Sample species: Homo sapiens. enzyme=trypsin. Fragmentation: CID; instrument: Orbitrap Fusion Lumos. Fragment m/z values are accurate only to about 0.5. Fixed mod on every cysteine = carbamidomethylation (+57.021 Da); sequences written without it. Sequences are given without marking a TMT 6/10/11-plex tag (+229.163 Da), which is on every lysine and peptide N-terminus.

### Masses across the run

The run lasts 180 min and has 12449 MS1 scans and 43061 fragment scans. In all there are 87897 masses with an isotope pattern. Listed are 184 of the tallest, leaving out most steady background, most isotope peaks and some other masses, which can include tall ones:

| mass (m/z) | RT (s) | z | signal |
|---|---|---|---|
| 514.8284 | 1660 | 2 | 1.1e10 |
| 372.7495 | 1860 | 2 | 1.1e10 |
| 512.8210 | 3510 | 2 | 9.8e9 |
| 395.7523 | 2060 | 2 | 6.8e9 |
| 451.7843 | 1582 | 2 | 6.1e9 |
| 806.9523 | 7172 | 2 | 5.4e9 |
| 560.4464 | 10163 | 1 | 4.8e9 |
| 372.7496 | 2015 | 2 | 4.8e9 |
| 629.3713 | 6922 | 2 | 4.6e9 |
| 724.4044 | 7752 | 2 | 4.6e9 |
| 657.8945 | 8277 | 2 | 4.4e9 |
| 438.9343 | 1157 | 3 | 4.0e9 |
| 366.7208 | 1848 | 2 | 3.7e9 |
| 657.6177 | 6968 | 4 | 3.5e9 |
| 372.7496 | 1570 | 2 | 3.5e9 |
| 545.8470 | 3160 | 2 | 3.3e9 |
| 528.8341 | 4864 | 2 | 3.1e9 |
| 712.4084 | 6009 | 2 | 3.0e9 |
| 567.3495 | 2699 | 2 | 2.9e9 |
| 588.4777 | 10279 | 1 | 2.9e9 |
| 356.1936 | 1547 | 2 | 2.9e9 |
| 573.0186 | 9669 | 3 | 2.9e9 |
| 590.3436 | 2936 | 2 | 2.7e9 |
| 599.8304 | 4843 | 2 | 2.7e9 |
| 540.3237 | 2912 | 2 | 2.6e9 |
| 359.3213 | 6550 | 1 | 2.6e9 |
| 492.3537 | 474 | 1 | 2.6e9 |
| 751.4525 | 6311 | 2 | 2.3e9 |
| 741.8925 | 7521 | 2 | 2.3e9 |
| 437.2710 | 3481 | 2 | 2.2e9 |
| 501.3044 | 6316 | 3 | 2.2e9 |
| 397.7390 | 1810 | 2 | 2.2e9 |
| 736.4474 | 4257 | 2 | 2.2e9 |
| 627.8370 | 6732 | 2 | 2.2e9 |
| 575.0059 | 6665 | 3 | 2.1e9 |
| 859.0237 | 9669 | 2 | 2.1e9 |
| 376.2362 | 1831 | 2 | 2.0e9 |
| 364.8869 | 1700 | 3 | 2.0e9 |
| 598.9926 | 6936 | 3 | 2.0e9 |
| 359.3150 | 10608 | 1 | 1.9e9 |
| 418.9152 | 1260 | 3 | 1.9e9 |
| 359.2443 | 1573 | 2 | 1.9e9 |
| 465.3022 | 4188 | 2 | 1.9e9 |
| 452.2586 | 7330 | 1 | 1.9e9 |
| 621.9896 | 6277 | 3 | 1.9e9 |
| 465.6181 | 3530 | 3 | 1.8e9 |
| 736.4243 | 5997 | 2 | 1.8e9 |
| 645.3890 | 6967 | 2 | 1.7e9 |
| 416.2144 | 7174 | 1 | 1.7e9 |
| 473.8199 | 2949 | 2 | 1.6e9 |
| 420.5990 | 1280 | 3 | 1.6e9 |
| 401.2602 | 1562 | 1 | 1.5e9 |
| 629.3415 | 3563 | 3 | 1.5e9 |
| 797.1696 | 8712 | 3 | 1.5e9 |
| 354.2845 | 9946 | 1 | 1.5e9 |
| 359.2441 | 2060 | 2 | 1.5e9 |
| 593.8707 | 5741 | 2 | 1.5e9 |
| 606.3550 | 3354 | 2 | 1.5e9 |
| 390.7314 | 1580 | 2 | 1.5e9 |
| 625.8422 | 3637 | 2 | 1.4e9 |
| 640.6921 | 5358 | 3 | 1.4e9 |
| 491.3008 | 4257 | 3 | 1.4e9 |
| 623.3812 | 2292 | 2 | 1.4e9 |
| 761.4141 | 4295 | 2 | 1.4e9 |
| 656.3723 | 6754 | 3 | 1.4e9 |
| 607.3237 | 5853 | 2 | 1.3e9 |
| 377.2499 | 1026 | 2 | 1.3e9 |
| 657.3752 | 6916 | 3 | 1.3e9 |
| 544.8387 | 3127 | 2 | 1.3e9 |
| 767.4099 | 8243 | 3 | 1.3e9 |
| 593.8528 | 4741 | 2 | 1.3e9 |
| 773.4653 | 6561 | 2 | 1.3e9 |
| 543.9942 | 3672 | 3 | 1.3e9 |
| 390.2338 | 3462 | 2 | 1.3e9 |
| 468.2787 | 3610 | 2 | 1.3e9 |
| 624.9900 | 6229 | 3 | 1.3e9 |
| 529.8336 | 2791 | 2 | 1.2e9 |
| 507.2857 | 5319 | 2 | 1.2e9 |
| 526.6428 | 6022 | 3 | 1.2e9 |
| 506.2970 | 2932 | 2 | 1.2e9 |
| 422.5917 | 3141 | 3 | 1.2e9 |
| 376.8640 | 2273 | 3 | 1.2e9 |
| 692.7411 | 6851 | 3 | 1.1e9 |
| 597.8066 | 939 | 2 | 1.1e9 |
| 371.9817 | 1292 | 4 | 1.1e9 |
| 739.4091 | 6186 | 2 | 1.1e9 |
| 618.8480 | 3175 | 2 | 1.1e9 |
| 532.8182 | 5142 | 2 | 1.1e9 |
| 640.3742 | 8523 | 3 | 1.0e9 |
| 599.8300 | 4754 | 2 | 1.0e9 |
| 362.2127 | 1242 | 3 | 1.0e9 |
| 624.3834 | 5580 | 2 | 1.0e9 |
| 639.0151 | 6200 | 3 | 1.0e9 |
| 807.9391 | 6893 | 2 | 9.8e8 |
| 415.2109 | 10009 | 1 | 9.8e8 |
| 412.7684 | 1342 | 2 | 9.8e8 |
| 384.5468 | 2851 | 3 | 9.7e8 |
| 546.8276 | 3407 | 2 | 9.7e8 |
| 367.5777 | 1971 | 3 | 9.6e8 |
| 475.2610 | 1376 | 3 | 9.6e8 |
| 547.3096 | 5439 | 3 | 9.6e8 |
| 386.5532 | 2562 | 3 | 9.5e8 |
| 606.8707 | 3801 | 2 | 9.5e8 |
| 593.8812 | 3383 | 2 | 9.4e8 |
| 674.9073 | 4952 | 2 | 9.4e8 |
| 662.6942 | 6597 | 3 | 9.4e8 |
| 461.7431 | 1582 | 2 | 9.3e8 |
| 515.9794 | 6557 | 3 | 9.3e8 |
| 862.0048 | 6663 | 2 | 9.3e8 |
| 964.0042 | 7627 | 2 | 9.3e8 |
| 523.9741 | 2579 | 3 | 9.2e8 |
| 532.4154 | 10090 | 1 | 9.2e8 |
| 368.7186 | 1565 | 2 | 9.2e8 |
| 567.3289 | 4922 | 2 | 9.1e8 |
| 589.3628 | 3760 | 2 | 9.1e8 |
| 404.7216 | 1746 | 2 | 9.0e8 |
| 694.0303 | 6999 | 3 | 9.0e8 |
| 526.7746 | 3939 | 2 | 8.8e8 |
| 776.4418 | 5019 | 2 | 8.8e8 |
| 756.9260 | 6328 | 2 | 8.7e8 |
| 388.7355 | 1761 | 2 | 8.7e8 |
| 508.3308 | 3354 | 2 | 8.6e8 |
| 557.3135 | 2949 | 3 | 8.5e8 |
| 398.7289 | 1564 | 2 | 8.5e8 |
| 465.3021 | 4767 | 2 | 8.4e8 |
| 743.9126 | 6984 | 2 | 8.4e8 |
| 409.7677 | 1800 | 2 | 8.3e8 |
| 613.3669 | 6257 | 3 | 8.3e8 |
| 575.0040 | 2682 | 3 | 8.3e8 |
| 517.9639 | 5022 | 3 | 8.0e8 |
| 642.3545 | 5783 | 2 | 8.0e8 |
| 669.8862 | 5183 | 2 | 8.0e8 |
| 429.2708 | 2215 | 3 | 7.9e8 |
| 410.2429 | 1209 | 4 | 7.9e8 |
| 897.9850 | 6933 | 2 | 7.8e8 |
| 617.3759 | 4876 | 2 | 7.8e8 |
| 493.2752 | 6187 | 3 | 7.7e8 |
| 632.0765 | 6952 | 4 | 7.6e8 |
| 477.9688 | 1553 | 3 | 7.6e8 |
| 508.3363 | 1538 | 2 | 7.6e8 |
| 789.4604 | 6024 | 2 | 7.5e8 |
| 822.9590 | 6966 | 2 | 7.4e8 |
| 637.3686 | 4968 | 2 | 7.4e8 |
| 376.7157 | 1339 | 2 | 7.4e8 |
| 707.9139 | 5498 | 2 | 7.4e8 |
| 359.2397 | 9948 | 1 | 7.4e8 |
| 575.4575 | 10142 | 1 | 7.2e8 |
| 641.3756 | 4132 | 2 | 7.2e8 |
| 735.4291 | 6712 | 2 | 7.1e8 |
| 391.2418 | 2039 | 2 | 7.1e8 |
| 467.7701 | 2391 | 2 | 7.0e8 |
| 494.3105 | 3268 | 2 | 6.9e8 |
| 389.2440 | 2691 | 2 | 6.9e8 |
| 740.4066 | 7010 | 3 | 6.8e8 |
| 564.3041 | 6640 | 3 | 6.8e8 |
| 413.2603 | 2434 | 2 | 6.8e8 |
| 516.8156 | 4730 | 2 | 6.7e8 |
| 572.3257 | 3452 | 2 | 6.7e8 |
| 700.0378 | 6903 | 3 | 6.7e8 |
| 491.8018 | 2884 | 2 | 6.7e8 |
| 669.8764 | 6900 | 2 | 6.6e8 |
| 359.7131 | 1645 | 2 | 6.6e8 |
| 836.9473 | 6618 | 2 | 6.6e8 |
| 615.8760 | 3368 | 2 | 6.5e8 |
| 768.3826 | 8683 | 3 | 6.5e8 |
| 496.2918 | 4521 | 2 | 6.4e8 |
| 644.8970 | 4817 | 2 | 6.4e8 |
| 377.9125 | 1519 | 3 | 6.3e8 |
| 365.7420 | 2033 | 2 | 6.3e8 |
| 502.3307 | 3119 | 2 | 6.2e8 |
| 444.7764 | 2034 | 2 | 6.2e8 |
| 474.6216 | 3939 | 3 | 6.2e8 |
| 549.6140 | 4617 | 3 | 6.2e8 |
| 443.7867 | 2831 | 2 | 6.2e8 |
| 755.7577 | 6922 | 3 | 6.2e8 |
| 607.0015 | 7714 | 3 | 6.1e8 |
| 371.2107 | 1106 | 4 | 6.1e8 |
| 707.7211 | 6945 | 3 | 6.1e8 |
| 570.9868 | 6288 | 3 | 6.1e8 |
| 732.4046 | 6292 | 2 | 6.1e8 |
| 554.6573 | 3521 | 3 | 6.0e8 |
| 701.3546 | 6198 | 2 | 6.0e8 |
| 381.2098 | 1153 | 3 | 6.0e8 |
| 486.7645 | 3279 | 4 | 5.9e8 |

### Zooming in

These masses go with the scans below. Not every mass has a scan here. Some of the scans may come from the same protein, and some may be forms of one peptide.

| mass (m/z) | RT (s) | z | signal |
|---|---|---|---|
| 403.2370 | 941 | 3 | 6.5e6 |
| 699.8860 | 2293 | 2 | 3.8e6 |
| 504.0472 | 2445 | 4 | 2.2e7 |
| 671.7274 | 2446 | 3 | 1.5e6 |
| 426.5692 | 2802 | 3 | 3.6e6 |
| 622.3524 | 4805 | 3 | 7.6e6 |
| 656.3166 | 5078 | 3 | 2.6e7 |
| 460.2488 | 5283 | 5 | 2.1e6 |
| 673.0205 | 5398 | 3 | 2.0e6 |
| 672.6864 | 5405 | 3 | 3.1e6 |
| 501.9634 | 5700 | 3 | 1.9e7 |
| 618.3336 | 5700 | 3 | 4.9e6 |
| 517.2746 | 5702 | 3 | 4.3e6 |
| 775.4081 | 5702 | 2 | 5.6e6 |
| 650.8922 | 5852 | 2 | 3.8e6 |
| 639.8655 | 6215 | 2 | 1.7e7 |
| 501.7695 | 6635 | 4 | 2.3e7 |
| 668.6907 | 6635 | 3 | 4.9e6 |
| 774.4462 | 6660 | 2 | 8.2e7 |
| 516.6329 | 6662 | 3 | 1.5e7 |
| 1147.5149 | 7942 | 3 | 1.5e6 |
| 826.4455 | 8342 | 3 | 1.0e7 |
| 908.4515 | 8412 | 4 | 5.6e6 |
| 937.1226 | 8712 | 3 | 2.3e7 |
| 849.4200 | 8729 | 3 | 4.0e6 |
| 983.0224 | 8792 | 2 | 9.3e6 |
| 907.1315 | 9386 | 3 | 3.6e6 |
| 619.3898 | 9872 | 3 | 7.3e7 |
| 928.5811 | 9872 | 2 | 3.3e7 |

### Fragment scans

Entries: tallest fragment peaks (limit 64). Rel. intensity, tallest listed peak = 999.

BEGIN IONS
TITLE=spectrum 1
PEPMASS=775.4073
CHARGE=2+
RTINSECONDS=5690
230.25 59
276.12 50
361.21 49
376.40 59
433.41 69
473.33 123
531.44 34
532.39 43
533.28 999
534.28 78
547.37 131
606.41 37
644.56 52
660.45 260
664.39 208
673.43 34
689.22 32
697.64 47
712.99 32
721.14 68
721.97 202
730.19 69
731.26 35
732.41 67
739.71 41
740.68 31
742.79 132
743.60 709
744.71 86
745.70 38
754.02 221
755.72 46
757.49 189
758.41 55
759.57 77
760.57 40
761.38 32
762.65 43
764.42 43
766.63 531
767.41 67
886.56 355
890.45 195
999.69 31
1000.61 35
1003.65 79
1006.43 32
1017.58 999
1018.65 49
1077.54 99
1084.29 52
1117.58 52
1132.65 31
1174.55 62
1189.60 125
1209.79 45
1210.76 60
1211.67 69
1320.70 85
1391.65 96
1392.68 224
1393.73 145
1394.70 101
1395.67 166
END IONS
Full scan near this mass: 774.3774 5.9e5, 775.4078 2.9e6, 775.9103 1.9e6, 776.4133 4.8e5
Potential peptides:
#1 MGDMPEINGK	0.99
Source protein: Upstream-binding protein 1 (UBP1, Q9NZI7)
Identified fragments: b1 (361.21), y1 (376.40), y2 (433.41), b3 (533.28), b3 isotope (534.28), y3 (547.37), y4 (660.45), b4 (664.39), b5 (761.38), precursor-H2O^2 (766.63), y6 (886.56), b6 (890.45), y7-H2O (999.69), y7-NH3 (1000.61), b7 (1003.65), y7 (1017.58), y7 isotope (1018.65), b8 (1117.58), y8 (1132.65), b9 (1174.55), y9 (1189.60)

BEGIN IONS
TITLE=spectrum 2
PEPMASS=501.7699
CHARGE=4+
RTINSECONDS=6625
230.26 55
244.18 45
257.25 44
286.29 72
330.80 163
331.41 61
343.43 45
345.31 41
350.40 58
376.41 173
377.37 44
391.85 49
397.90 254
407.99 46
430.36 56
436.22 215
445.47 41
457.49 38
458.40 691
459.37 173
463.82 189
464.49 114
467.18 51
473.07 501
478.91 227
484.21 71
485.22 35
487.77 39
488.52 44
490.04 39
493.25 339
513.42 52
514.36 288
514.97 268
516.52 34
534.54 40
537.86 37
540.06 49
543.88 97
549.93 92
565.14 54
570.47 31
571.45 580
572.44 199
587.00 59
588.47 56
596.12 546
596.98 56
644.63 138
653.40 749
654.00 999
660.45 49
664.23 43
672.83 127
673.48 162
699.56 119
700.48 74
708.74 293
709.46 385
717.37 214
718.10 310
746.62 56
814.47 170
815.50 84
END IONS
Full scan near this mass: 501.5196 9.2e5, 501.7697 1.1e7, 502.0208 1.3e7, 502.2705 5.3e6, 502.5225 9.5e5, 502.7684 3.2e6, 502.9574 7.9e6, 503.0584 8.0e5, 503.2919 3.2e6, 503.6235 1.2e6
Potential peptides:
#1 DILQDYTHEFHK	0.99
Source protein: Golgi SNAP receptor complex member 1 (GOSR1, O95249)
Identified fragments: y3^2 (330.80), b1 (345.31), y1 (376.41), y1 isotope (377.37), y7^3 (397.90), y8^3 (436.22), b2 (458.40), b2 isotope (459.37), y5^2 (463.82), y9^3 (478.91), y2 (513.42), y6^2 (514.36), b11^3 (543.88), b3 (571.45), b3 isotope (572.44), y7^2 (596.12), y8-H2O^2 (644.63), y8^2 (653.40), y3 (660.45), b9^2 (672.83), b4 (699.56), y9^2 (717.37), b10^2 (746.62), b5 (814.47), b5 isotope (815.50)

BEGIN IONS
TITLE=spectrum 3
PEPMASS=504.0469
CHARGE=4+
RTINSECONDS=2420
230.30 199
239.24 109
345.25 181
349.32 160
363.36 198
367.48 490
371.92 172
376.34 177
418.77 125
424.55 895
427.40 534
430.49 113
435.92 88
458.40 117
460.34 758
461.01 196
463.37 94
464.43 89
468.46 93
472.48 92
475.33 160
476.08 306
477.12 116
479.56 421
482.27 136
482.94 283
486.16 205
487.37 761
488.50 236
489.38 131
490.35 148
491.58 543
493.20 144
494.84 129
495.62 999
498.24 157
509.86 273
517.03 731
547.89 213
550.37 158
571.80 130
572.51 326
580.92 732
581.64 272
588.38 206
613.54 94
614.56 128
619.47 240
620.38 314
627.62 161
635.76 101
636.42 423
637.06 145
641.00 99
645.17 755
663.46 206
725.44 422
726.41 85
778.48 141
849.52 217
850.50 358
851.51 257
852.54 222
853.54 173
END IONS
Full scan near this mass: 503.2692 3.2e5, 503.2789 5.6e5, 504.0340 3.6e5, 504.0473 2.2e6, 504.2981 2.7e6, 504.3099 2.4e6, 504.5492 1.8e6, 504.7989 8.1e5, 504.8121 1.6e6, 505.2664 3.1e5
Potential peptides:
#1 QETHQQLADKK	0.99
Source protein: Small ribosomal subunit protein uS5m (MRPS5, P82675)
Identified fragments: b4^2 (363.36), y2^2 (367.48), y1 (376.34), b5^2 (427.40), y4^2 (460.34), y8^3 (476.08), b2 (487.37), b2 isotope (488.50), b6^2 (491.58), y5^2 (517.03), b7^2 (547.89), y6^2 (580.92), b3 (588.38), b9^2 (641.00), y7^2 (645.17), b4 (725.44), b4 isotope (726.41)

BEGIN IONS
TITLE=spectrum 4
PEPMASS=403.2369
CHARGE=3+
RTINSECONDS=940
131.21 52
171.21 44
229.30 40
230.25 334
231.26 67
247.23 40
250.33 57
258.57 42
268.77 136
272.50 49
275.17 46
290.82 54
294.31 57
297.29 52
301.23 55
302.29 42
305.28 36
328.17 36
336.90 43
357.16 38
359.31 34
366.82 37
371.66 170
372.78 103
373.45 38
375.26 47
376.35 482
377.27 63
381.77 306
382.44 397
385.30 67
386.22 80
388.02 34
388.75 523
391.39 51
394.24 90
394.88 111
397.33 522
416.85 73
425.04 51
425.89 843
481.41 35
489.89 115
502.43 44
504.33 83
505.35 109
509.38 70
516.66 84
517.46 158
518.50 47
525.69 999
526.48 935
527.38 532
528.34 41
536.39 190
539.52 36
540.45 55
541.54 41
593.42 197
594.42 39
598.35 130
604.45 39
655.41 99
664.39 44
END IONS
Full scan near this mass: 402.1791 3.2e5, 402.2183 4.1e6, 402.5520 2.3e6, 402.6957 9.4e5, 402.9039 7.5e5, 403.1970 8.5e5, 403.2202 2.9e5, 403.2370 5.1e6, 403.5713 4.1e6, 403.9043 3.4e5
Potential peptides:
#1 RGTAGCK	0.99
Source protein: DNA ligase 3 (LIG3, P49916)
Identified fragments: y2^2 (268.77), y1 (376.35), y1 isotope (377.27), b1 (386.22), precursor-H2O^3 (397.33), y2 (536.39), y3 (593.42), y3 isotope (594.42), y4 (664.39)

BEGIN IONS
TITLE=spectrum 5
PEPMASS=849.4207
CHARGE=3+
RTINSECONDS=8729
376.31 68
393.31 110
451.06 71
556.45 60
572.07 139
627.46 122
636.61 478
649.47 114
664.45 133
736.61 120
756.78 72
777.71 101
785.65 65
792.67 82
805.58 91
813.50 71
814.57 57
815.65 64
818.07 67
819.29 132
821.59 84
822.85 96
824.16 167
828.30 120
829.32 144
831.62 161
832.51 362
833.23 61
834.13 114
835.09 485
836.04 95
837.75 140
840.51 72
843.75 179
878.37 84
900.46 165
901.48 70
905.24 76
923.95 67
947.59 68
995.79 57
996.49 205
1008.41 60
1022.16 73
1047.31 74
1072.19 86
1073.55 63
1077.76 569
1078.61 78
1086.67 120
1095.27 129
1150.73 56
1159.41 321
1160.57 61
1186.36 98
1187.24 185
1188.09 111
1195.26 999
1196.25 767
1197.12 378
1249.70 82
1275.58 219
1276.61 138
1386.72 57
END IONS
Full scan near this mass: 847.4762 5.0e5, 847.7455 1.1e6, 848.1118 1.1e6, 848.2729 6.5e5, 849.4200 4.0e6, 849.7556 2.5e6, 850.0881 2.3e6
Potential peptides:
#1 YYGGTEFIDELETLCQK with a sodium ion in place of a proton (+21.982 Da); the site is not settled	0.90
Source protein: Serine hydroxymethyltransferase, cytosolic (SHMT1, P34896)
Identified fragments: y1 (376.31), b1 (393.31), b2 (556.45), y7^2 or b8-H2O^2 (572.07), y8-H2O^2 (627.46), y8^2 (636.61), y3 (664.45), y4 (777.71), y11^2 (824.16), b12^2 (835.09), precursor-H2O^3 (843.75), y5 (878.37), b6 (900.46), b6 isotope (901.48), b15^2 (1022.16), y16^2 (1077.76), b9 (1275.58), b9 isotope (1276.61), y9 (1386.72)

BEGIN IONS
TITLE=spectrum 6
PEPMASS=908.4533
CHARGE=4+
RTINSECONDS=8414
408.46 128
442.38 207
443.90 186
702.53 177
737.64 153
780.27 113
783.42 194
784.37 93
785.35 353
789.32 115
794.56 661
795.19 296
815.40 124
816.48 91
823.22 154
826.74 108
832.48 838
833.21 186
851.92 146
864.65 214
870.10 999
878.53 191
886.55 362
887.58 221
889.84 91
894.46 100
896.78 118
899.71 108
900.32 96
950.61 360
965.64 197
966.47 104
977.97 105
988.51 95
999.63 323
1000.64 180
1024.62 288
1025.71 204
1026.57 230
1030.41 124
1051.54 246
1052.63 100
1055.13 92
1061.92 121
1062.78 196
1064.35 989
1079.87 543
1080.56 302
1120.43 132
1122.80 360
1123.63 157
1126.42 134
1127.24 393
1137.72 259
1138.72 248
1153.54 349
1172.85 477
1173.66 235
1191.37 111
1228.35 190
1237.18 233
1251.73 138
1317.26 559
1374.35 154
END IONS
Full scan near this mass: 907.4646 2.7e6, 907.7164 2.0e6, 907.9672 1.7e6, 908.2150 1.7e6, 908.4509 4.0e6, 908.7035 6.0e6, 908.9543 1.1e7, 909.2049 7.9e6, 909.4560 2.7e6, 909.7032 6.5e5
Potential peptides:
#1 ETGANLAICQWGFDDEANHLLLQNNLPAVR, carrying a sodium ion in place of a proton (+21.982 Da) at an undetermined site	0.40
#2 other	0.60
Source protein: T-complex protein 1 subunit epsilon (CCT5, P48643), if the peptide is right
Identified fragments: y4 (442.38), b5 (702.53), y7 (783.42), y7 isotope (784.37), b6 (815.40), y15^2 (851.92), b7 (886.55), b7 isotope (887.58), y8-NH3 (894.46), b15^2 (965.64), b8 (999.63), b8 isotope (1000.64), y9 (1024.62), y9 isotope (1025.71), y19^2 (1079.87), b18^2 (1122.80), y10 (1137.72), y20^2 (1172.85), b19^2 (1191.37)

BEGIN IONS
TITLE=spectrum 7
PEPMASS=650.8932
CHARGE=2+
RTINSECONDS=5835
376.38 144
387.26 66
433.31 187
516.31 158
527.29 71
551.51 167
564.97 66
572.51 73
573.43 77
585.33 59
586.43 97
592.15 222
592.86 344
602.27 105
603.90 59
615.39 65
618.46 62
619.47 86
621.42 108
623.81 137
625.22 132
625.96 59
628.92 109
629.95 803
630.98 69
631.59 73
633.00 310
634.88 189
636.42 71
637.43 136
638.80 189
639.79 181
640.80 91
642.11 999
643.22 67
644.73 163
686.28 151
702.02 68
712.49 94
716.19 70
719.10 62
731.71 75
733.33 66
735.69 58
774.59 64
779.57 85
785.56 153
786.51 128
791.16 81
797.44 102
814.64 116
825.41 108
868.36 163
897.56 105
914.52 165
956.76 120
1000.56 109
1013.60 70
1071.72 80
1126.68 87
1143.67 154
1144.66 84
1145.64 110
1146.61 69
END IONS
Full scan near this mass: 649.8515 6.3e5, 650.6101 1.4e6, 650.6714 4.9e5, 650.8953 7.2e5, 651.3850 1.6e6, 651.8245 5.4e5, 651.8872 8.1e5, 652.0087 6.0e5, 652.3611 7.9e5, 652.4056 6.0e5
Potential peptides:
#1 ATGNIVEVLR	0.90
Source protein: T-complex protein 11-like protein 2 (TCP11L2, Q8N4U5)
Identified fragments: y3 (387.26), y4 (516.31), b4 (573.43), y5 (615.39), precursor-H2O^2 (642.11), b5 (686.28), b6 (785.56), y7-NH3 (825.41), b7-NH3 (897.56), b7 (914.52), y9 (1000.56), b8 (1013.60), b9 (1126.68)

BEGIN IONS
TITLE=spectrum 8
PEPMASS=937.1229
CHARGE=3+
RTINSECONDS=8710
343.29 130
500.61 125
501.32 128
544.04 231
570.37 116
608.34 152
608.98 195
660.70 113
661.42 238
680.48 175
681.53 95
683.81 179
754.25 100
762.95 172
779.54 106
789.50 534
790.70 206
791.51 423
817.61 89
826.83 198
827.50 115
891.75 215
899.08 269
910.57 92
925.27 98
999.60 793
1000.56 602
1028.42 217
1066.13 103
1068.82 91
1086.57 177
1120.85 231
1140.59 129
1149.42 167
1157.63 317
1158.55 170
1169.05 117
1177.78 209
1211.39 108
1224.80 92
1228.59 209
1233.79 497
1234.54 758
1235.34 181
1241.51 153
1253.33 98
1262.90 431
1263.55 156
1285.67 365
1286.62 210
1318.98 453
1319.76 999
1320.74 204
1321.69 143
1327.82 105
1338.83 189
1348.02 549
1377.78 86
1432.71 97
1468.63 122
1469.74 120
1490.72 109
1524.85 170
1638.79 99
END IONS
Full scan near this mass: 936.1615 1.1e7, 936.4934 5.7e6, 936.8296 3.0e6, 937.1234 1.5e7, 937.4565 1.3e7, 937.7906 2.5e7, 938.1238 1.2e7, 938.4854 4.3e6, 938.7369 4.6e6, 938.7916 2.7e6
Potential peptides:
#1 SLACQPISFSGFGAEDDDLGGLGLGP	0.99
Source protein: DNA polymerase delta subunit 2 (POLD2, P49005)
Identified fragments: y4 (343.29), b3 (501.32), b8^2 (544.04), y7 (570.37), b4 (661.42), b5 (789.50), b13^2 (791.51), b14^2 (826.83), b15^2 (891.75), b7 (999.60), b7 isotope (1000.56), y11 (1028.42), b8 (1086.57), b19^2 (1120.85), b20^2 (1149.42), y12 (1157.63), y12 isotope (1158.55), b21^2 (1177.78), y13 (1228.59), b9 (1233.79), b22^2 (1234.54), b23^2 (1262.90), y14 (1285.67), y14 isotope (1286.62), b24^2 (1318.98), b25-H2O^2 (1338.83), b25^2 (1348.02), b11 (1377.78), y15 (1432.71), b12 (1524.85)

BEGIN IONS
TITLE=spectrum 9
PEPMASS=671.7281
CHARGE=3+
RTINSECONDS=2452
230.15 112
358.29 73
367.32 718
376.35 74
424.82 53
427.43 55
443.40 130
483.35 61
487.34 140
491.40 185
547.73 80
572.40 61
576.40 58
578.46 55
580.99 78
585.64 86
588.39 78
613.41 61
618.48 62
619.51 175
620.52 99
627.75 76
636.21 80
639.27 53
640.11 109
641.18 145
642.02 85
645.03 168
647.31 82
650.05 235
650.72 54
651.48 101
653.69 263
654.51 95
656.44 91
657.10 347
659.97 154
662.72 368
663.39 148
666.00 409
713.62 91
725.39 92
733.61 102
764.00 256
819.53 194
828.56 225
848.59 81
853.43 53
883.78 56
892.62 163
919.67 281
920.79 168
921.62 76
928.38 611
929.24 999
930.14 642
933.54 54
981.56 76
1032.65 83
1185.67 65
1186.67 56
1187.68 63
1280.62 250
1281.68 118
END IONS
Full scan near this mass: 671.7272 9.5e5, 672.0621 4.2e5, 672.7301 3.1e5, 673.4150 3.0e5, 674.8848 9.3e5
The same neutral mass as scan 3, in a different charge state. Recurring here: scan 3's b5^2, b6^2, b7^2, b9^2, y1, y2^2, y6^2 and y7^2.
Potential peptides:
#1 QETHQQLADKK	0.99
Source protein: Small ribosomal subunit protein uS5m (MRPS5, P82675)
Identified fragments: y2^2 (367.32), y1 (376.35), b5^2 (427.43), b2 (487.34), b6^2 (491.40), b7^2 (547.73), y6^2 (580.99), b3 (588.39), b9^2 (641.18), y7^2 (645.03), precursor-H2O^3 (666.00), y8^2 (713.62), b4 (725.39), y2 (733.61), y9^2 (764.00), b10^2 or y10-H2O^2 (819.53), y10^2 (828.56), y3 (848.59), b5 (853.43), y4 (919.67), y4 isotope (920.79), b6 (981.56), y5 (1032.65), b9 (1280.62), b9 isotope (1281.68)

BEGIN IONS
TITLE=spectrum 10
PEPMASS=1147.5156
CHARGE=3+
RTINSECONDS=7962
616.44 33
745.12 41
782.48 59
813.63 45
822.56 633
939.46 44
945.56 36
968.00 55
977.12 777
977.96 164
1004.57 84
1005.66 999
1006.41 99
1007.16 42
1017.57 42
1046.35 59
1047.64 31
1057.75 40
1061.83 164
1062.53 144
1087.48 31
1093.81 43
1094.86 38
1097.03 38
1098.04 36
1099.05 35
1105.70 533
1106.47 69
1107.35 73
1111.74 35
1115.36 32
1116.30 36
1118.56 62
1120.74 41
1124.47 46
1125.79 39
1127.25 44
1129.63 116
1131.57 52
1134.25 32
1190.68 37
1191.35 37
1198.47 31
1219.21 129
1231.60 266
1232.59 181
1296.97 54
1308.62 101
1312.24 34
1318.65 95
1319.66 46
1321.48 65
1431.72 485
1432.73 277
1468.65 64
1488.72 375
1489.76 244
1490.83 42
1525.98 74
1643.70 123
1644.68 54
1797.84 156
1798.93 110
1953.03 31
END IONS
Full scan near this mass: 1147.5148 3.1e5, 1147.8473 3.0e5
Potential peptides:
#1 GWSGNSWGGISLGPPDPGPCGETYEDFDTR	0.90
Source protein: Small ribosomal subunit protein uS5m (MRPS5, P82675)
Identified fragments: y6 (782.48), y14^2 (822.56), y7 (945.56), y17^2 (977.12), b7 (1004.57), y18^2 (1005.66), y8 (1046.35), y19^2 (1061.83), y20^2 (1105.70), b9 (1118.56), y22^2 (1190.68), y23^2 (1219.21), b10 (1231.60), y24^2 (1312.24), b11 (1318.65), b11 isotope (1319.66), b12 (1431.72), b12 isotope (1432.73), b13 (1488.72), b27^2 (1525.98), y14 (1643.70), y14 isotope (1644.68), b16 (1797.84), b16 isotope (1798.93)

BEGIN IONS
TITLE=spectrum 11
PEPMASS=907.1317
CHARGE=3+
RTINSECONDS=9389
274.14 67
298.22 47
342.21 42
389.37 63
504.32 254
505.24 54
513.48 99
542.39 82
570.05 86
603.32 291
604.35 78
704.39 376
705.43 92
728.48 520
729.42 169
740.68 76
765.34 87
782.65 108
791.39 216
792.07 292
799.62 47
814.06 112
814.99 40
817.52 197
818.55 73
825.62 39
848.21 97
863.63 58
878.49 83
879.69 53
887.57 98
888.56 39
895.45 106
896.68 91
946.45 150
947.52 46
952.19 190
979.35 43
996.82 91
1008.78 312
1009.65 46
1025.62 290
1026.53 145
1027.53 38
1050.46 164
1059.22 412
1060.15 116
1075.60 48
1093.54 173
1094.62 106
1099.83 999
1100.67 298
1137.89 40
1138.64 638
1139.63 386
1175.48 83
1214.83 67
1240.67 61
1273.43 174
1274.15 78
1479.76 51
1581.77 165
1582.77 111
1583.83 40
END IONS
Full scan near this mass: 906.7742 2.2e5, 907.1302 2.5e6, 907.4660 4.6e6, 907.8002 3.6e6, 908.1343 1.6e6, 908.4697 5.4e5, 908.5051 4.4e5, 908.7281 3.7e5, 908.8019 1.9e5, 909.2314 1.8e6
Potential peptides:
#1 LQAWPAELPDEFFELTVDDVR	0.99
Source protein: Tether containing UBX domain for GLUT4 (ASPSCR1, Q9BZE9)
Identified fragments: y2 (274.14), y3 (389.37), y4 (504.32), y4 isotope (505.24), b7^2 (513.48), b3 (542.39), b8^2 (570.05), y5 (603.32), y5 isotope (604.35), y6 (704.39), y6 isotope (705.43), b4 (728.48), b4 isotope (729.42), b11^2 (740.68), y13^2 (791.39), b12^2 (814.06), y7 (817.52), y7 isotope (818.55), b5 (825.62), y14^2 (848.21), b6-H2O or b13-H2O^2 (878.49), b13^2 (887.57), y8 (946.45), y8 isotope (947.52), b14^2 (952.19), y17^2 (996.82), b15^2 (1008.78), b7 (1025.62), b7 isotope (1026.53), b16^2 (1059.22), y9-H2O (1075.60), y9 (1093.54), y9 isotope (1094.62), b17-H2O^2 (1099.83), b8 (1138.64), b8 isotope (1139.63), b19-H2O^2 (1214.83), y10 (1240.67), b20^2 (1273.43), b11 (1479.76), y13 (1581.77), y13 isotope (1582.77)

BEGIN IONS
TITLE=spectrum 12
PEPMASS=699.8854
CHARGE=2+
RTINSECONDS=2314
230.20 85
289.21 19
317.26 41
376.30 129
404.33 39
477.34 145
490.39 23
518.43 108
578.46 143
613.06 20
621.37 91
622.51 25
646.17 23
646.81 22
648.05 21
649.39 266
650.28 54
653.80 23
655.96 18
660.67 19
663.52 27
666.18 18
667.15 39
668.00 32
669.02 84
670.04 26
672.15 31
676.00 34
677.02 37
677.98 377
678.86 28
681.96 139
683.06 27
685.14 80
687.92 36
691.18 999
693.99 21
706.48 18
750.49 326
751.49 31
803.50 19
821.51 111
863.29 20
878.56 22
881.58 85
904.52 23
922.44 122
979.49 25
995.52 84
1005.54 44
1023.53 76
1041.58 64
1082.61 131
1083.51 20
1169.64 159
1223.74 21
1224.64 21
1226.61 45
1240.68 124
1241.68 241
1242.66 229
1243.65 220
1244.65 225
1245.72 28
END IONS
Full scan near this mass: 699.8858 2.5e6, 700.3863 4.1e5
Potential peptides:
#1 SSNMTATTK	0.99
Source protein: Cytoskeleton-associated protein 2 (CKAP2, Q8WWK9)
Identified fragments: a1 (289.21), b1 (317.26), y1 or a2 (376.30), b2 (404.33), y2 (477.34), a3 (490.39), b3 (518.43), y3 (578.46), a4 (621.37), y4 or b4 (649.39), precursor-H2O^2 (691.18), y5 (750.49), y5 isotope (751.49), b6-H2O (803.50), b6 (821.51), y6 (881.58), b7-H2O (904.52), b7 (922.44), y7 (995.52), b8-H2O (1005.54), b8 (1023.53), y8 (1082.61), y8 isotope (1083.51)

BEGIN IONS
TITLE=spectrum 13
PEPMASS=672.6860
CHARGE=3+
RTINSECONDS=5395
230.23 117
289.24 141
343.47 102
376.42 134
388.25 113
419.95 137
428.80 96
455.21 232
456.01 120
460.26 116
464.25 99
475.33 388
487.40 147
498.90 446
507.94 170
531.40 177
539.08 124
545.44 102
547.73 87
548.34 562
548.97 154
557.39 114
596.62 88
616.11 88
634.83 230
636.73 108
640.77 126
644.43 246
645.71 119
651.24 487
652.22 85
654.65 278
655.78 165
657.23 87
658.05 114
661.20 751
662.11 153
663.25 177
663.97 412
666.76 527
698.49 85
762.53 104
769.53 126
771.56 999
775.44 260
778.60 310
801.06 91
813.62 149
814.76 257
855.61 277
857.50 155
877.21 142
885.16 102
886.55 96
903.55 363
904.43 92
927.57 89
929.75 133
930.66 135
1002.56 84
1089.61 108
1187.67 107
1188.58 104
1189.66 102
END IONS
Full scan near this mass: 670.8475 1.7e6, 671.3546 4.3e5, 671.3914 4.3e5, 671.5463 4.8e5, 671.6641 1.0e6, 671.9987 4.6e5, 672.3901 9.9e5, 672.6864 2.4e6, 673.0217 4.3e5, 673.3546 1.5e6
Potential peptides:
#1 ASPVNASASVQNWSVNR	0.99
Source protein: Ubiquitin carboxyl-terminal hydrolase 42 (USP42, Q9H9J4)
Identified fragments: y2 (289.24), y3 or b2 (388.25), b8^2 (464.25), y4 (475.33), b9-H2O^2 (498.90), b9^2 (507.94), y9^2 (545.44), b10-H2O^2 (548.34), b10^2 (557.39), y5-NH3 (644.43), y5 (661.20), y5 isotope (662.11), precursor-H2O^3 (666.76), b5 (698.49), b6 (769.53), b13^2 (771.56), y6 (775.44), b15-H2O^2 (855.61), y7-NH3 (886.55), y7 (903.55), y7 isotope (904.43), b8 (927.57), y8 (1002.56), y9 (1089.61)

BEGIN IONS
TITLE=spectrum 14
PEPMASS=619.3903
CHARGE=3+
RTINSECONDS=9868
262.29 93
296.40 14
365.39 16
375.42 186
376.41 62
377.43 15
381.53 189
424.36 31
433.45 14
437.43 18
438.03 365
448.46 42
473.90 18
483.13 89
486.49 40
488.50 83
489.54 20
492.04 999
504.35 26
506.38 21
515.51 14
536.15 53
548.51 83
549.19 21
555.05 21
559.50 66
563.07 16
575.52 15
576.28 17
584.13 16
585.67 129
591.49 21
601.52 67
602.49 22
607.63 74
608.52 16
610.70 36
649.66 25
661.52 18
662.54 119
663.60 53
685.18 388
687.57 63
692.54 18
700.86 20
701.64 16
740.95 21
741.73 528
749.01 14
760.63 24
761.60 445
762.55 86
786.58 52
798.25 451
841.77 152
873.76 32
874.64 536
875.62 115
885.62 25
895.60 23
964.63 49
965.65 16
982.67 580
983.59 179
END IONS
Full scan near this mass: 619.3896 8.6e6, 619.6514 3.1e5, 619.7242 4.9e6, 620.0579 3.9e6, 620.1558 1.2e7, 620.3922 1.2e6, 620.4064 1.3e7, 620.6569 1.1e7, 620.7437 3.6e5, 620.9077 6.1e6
Potential peptides:
#1 TLAFVIPVVQALLSR	0.99
Source protein: ATP-dependent RNA helicase DDX51 (DDX51, Q8N8A6)
Identified fragments: y2 (262.29), y3 (375.42), y3 isotope (376.41), b5^2 (381.53), b6^2 (438.03), y9-H2O^2 (483.13), b7^2 (486.49), y4 (488.50), y4 isotope (489.54), y9^2 (492.04), b8^2 (536.15), y10^2 (548.51), y5 (559.50), b9^2 (585.67), b10^2 (649.66), b4 (662.54), b4 isotope (663.60), b11^2 (685.18), y6 (687.57), b12^2 (741.73), b5 (761.60), b5 isotope (762.55), y7 (786.58), b13^2 (798.25), b14^2 (841.77), b6 (874.64), b6 isotope (875.62), y8 (885.62), y9 (982.67), y9 isotope (983.59)

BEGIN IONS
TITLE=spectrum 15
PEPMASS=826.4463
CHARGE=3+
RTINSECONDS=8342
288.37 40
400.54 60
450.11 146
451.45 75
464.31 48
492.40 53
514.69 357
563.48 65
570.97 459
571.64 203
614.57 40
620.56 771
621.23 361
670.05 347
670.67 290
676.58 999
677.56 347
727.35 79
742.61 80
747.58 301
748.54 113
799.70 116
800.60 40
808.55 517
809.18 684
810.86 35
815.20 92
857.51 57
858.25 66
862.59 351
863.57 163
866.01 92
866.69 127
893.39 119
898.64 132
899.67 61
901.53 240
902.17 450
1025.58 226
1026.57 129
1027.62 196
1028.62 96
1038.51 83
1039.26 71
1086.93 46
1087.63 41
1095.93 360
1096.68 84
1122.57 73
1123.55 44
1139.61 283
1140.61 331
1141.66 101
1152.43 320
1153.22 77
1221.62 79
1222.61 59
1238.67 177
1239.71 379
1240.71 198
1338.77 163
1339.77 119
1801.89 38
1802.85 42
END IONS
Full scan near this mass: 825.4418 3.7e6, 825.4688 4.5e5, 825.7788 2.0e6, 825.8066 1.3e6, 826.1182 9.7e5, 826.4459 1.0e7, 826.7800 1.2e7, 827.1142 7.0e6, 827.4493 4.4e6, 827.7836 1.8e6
Potential peptides:
#1 GIDVQGVELVVNYDAPQYLR	0.99
Source protein: ATP-dependent RNA helicase DDX51 (DDX51, Q8N8A6)
Identified fragments: y2 (288.37), b7^2 (450.11), y3 (451.45), b4 (614.57), b10^2 (620.56), b11^2 (670.05), y5 (676.58), y5 isotope (677.56), b12^2 (727.35), b5 (742.61), y6 (747.58), y6 isotope (748.54), b6 or b13-H2O^2 (799.70), b13^2 (808.55), y7 (862.59), y7 isotope (863.57), b14^2 (866.01), b7 (898.64), b7 isotope (899.67), b15^2 (901.53), y8 (1025.58), y8 isotope (1026.57), b8 (1027.62), b8 isotope (1028.62), b18^2 or y19^2 (1095.93), y9 (1139.61), b9 (1140.61), b9 isotope (1141.66), b19^2 (1152.43), y10 (1238.67), b10 (1239.71), b10 isotope (1240.71), b11 (1338.77), b11 isotope (1339.77), b15 (1801.89), b15 isotope (1802.85)

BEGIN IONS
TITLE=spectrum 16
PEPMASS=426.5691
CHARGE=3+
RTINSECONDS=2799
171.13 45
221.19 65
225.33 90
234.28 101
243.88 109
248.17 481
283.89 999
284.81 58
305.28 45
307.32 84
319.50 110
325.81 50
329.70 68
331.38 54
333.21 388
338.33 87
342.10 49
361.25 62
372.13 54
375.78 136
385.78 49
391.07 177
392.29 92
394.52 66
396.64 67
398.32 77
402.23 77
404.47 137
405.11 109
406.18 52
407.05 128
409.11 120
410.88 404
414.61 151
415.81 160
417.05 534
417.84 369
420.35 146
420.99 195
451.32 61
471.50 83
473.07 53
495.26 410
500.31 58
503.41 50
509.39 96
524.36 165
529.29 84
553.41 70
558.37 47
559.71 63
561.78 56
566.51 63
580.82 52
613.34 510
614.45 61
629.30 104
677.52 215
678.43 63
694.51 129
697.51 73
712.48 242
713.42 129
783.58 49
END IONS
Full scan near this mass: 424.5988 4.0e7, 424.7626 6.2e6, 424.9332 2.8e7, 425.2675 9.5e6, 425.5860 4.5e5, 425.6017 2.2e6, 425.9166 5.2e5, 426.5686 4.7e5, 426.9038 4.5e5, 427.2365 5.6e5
Potential peptides:
#1 QHAVFQYR	0.95
Source protein: Smad nuclear-interacting protein 1 (SNIP1, Q8TAD8)
Identified fragments: b2^2 (248.17), b3^2 (283.89), y4^2 (307.32), b4^2 (333.21), y2 (338.33), b5^2 (407.05), b2 (495.26), b3 (566.51), y4 (613.34), y4 isotope (614.45), y5 (712.48), y5 isotope (713.42), y6 (783.58)

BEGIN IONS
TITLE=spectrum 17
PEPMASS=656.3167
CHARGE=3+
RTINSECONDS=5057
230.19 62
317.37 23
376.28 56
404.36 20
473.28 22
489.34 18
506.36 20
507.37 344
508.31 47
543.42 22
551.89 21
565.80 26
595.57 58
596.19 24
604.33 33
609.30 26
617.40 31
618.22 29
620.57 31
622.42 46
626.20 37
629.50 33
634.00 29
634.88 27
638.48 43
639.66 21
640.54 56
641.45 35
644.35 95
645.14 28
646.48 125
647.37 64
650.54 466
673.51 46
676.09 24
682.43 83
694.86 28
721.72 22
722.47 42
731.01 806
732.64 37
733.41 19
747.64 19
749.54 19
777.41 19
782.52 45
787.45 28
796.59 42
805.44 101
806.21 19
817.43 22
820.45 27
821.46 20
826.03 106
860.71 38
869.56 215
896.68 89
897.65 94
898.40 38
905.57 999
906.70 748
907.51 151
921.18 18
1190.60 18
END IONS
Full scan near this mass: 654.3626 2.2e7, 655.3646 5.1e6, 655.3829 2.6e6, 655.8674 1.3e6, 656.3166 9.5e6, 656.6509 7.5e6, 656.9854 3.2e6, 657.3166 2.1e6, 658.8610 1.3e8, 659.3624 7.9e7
Potential peptides:
#1 SSVNCPFSSQDMK, carrying a sodium ion in place of a proton (+21.982 Da) at an undetermined site	0.90
Source protein: ATP-dependent RNA helicase A (DHX9, Q08211)
Identified fragments: b1 (317.37), b2 (404.36), y2 (507.37), y2 isotope (508.31), b4 (617.40), y3 (644.35), precursor-H2O^3 (650.54), y9^2 (676.09), b11^2 (731.01), b5 (777.41), y11^2 (782.52), b12^2 (796.59), y12^2 (826.03), y8 (1190.60)

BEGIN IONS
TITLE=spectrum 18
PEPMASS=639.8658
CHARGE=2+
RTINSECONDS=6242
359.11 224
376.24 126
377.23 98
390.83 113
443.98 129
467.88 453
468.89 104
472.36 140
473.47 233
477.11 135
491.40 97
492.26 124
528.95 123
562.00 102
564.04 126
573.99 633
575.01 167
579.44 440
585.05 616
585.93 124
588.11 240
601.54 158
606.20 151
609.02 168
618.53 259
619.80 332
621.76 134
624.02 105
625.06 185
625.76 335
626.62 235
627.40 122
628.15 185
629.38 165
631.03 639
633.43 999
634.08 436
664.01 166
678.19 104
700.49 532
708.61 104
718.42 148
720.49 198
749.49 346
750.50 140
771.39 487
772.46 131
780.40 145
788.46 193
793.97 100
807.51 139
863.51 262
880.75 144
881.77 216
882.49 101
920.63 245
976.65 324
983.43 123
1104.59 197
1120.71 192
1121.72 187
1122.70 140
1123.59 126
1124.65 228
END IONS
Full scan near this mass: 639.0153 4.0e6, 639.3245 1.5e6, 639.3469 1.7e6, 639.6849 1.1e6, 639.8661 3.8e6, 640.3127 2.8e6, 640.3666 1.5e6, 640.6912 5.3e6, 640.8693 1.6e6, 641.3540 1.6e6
Potential peptides:
#1 ELVEYLQR	0.99
Source protein: FAST kinase domain-containing protein 3, mitochondrial (FASTKD3, Q14CZ7)
Identified fragments: b2 (472.36), y4 (579.44), precursor-H2O^2 (631.03), b4 (700.49), y6 (807.51), b5 (863.51), y7 (920.63), b6 (976.65), b7 (1104.59)

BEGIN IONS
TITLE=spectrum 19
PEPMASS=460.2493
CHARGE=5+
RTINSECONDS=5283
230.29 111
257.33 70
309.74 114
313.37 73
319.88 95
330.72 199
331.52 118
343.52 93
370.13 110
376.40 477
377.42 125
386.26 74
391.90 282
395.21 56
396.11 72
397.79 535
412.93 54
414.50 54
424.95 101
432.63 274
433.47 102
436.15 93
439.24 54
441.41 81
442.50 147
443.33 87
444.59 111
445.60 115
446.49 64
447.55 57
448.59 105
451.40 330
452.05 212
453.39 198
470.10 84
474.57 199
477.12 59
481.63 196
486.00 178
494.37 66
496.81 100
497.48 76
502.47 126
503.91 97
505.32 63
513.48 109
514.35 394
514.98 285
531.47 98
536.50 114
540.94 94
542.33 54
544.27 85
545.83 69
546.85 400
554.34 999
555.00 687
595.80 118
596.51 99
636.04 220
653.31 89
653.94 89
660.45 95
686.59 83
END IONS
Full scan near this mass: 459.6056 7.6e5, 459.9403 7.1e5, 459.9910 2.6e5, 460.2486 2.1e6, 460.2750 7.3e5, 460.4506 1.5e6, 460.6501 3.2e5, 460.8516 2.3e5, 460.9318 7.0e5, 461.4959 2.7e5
Against scan 2, the neutral mass is about 293.16 Da heavier. The peaks in common include scan 2's y1, y2, y3, y6^2, y7^3 and y8^2.
Potential peptides:
#1 HRDILQDYTHEFHK	0.99
Source protein: Golgi SNAP receptor complex member 1 (GOSR1, O95249)
Identified fragments: y2^2 (257.33), b3^2 (319.88), y1 (376.40), y1 isotope (377.42), y4^2 (395.21), y7^3 (397.79), b6^2 (496.81), b2-H2O (505.32), y2 (513.48), y6^2 (514.35), b11^3 (546.85), b7^2 or y11^3 (554.34), y7^2 or b12^3 (595.80), b8^2 (636.04), y8^2 (653.31), y3 (660.45), b9^2 (686.59)

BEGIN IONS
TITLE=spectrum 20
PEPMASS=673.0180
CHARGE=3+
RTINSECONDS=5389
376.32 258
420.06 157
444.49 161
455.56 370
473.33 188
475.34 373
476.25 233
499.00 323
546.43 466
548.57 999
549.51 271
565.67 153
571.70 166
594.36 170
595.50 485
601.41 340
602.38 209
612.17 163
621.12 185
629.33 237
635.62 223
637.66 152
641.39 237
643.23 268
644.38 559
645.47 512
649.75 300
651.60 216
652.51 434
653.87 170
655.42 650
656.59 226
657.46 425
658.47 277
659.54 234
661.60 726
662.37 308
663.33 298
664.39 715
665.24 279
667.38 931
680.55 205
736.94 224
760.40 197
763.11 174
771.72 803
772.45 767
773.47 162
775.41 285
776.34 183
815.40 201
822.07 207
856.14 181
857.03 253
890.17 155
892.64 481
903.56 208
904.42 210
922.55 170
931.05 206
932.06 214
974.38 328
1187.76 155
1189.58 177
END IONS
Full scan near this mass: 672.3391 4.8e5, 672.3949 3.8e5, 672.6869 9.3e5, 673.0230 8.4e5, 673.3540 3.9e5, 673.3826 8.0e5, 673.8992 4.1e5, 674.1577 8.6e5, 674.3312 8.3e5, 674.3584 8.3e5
Potential peptides:
#1 ASPVNASASVQNWSVNR at M+1	0.30
#2 ASPVNASASVQN[+0.9840]WSVNR	0.10
#3 other	0.60
The 1 Da shift has two readings: isotope or deamidation.
Source protein: Ubiquitin carboxyl-terminal hydrolase 42 (USP42, Q9H9J4), if the peptide is right
Identified fragments for the first candidate: b8-H2O^2 (455.56), y4 (475.34), b9-H2O^2 (499.00), b10-H2O^2 (548.57), y5 (661.60), b5-H2O (680.55), b13^2 (771.72), y6 (775.41), y6 isotope (776.34), y15^2 or b14^2 (815.40), y7 (903.56)

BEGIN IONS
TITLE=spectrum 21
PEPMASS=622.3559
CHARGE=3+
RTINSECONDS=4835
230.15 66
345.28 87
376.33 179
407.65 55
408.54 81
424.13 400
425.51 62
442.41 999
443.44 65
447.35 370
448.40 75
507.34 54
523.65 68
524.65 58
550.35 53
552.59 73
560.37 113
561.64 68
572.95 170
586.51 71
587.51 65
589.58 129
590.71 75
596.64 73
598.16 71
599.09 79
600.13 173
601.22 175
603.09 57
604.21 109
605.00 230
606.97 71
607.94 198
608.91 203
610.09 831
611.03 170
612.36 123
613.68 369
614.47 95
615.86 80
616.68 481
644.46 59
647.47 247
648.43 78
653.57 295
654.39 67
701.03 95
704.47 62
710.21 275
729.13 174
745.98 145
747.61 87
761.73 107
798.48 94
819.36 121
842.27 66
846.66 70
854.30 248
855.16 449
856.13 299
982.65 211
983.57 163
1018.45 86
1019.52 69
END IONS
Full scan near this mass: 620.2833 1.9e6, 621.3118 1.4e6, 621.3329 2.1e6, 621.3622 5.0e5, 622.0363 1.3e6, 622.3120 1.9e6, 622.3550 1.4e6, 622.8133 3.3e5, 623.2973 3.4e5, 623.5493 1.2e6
Potential peptides:
#1 RTLPADYGDSLAK	0.99
Source protein: Upstream-binding protein 1 (UBP1, Q9NZI7)
Identified fragments: y1 (376.33), b6^2 (442.41), y2 (447.35), y2 isotope (448.40), b8^2 (552.59), y3 (560.37), b9^2 (610.09), precursor-H2O^3 (616.68), b10-H2O^2 (644.46), y4 (647.47), y4 isotope (648.43), b10^2 (653.57), b11-H2O^2 (701.03), b11^2 (710.21), y6 (819.36), y7 (982.65), y7 isotope (983.57)

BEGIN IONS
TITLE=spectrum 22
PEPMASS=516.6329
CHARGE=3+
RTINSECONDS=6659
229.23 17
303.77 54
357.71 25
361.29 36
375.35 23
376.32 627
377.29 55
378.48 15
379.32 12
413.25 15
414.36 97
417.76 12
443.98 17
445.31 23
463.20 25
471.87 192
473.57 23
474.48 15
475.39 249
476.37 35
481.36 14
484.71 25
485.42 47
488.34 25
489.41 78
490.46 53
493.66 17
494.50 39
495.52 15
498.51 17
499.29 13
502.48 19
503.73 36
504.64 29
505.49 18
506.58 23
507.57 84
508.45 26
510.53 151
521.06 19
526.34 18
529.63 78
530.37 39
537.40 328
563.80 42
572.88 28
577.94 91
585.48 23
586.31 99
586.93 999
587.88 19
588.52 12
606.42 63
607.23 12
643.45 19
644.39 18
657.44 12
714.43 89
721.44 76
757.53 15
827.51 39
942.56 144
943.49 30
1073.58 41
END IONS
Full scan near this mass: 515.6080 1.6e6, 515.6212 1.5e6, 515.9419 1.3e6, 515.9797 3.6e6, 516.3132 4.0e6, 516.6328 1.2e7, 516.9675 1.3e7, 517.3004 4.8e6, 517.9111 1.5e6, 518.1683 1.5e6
Potential peptides:
#1 LQNELDMVK	0.99
Source protein: DNA ligase 3 (LIG3, P49916)
Identified fragments: y3^2 (303.77), b4^2 (357.71), y4^2 (361.29), y1 (376.32), y1 isotope (377.29), b5^2 (414.36), b6^2 (471.87), y2 (475.39), y2 isotope (476.37), y7-H2O^2 (530.37), b7^2 (537.40), b8-H2O^2 (577.94), b3 (585.48), b8^2 (586.93), y3 (606.42), y3 isotope (607.23), b4 (714.43), y4 (721.44), b5 (827.51), b6 (942.56), b6 isotope (943.49), b7 (1073.58)

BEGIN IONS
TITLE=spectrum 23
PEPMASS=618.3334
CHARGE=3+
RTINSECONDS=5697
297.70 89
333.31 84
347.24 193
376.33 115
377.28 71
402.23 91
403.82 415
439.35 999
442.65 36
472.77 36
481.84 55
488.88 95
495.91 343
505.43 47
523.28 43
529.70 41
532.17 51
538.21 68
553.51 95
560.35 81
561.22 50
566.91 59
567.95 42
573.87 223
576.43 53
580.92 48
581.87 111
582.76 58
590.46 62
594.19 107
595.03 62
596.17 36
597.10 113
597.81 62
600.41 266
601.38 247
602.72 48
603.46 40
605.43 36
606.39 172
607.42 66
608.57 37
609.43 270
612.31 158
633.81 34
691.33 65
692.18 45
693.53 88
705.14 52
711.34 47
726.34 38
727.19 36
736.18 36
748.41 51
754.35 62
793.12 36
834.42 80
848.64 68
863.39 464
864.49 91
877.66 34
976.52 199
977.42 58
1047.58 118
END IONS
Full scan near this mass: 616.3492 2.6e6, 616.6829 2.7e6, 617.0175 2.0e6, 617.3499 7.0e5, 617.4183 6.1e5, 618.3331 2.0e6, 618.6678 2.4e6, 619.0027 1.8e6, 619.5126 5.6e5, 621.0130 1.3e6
Potential peptides:
#1 VGHAVLAIN[+0.9840]GMDVNGR	0.99
Source protein: Trafficking protein particle complex subunit 4 (TRAPPC4, Q9Y296)
Identified fragments: b4^2 (297.70), b5^2 (347.24), b6^2 (403.82), b7^2 (439.35), y9^2 (488.88), b8^2 (495.91), b3-H2O (505.43), b9^2 (553.51), y5 (560.35), b4-H2O (576.43), y11^2 (580.92), b10^2 (581.87), y6 (691.33), b5 (693.53), y7 (748.41), y8 (863.39), y8 isotope (864.49), b7 (877.66), y9 (976.52), y9 isotope (977.42), y10 (1047.58)

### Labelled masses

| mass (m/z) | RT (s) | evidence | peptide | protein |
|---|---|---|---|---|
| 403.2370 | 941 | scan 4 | RGTAGCK | LIG3 |
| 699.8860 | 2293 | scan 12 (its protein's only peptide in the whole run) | SSNMTATTK | CKAP2 (rests on one peptide) |
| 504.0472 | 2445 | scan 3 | QETHQQLADKK | MRPS5 |
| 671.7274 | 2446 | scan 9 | QETHQQLADKK | MRPS5 |
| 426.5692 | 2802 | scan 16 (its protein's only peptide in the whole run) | QHAVFQYR | SNIP1 (rests on one peptide) |
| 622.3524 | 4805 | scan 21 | RTLPADYGDSLAK | UBP1 |
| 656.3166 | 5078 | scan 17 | SSVNCPFSSQDMK with a sodium ion in place of a proton (+21.982 Da); the site is not settled | DHX9 |
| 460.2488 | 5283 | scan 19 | HRDILQDYTHEFHK | GOSR1 |
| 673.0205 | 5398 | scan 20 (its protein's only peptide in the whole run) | ASPVNASASVQNWSVNR at M+1 (only a guess) | USP42, if the peptide is right (rests on one peptide) |
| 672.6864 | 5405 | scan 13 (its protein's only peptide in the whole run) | ASPVNASASVQNWSVNR | USP42 (rests on one peptide) |
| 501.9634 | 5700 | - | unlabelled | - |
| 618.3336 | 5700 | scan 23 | VGHAVLAIN[+0.9840]GMDVNGR | TRAPPC4 |
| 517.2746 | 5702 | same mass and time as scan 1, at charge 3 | MGDMPEINGK | UBP1 |
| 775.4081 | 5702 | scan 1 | MGDMPEINGK | UBP1 |
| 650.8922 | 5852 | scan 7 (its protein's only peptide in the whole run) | ATGNIVEVLR | TCP11L2 (rests on one peptide) |
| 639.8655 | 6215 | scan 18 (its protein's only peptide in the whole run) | ELVEYLQR | FASTKD3 (rests on one peptide) |
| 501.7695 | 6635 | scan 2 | DILQDYTHEFHK | GOSR1 |
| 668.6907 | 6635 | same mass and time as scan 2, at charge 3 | DILQDYTHEFHK | GOSR1 |
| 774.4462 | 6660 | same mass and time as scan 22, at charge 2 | LQNELDMVK | LIG3 |
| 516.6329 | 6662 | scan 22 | LQNELDMVK | LIG3 |
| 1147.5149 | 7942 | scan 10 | GWSGNSWGGISLGPPDPGPCGETYEDFDTR | MRPS5 |
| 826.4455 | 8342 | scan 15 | GIDVQGVELVVNYDAPQYLR | DDX51 |
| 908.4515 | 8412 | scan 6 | ETGANLAICQWGFDDEANHLLLQNNLPAVR, carrying a sodium ion in place of a proton (+21.982 Da) at an undetermined site (only a guess) | CCT5, if the peptide is right |
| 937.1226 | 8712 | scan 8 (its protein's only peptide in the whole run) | SLACQPISFSGFGAEDDDLGGLGLGP | POLD2 (rests on one peptide) |
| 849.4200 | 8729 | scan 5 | YYGGTEFIDELETLCQK + a sodium ion in place of a proton (+21.982 Da) (site open) | SHMT1 |
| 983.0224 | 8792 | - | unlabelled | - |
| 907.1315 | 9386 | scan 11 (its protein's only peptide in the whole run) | LQAWPAELPDEFFELTVDDVR | ASPSCR1 (rests on one peptide) |
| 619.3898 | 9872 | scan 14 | TLAFVIPVVQALLSR | DDX51 |
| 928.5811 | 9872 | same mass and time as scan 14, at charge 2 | TLAFVIPVVQALLSR | DDX51 |

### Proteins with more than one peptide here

- Scans 1 and 21: 2 peptides of Upstream-binding protein 1 (UBP1, Q9NZI7). These scans cover residues 102-111 and 294-306 of its 540 residues.
- Scans 2 and 19: 2 peptides of Golgi SNAP receptor complex member 1 (GOSR1, O95249). These scans cover residues 111-124 of its 250 residues.
- Scans 3, 9 and 10: 2 peptides of Small ribosomal subunit protein uS5m (MRPS5, P82675). These scans cover residues 192-221 and 356-366 of its 430 residues.
- Scans 4 and 22: 2 peptides of DNA ligase 3 (LIG3, P49916). These scans cover residues 100-106 and 741-749 of its 1009 residues.
- Scans 14 and 15: 2 peptides of ATP-dependent RNA helicase DDX51 (DDX51, Q8N8A6). These scans cover residues 263-277 and 568-587 of its 666 residues.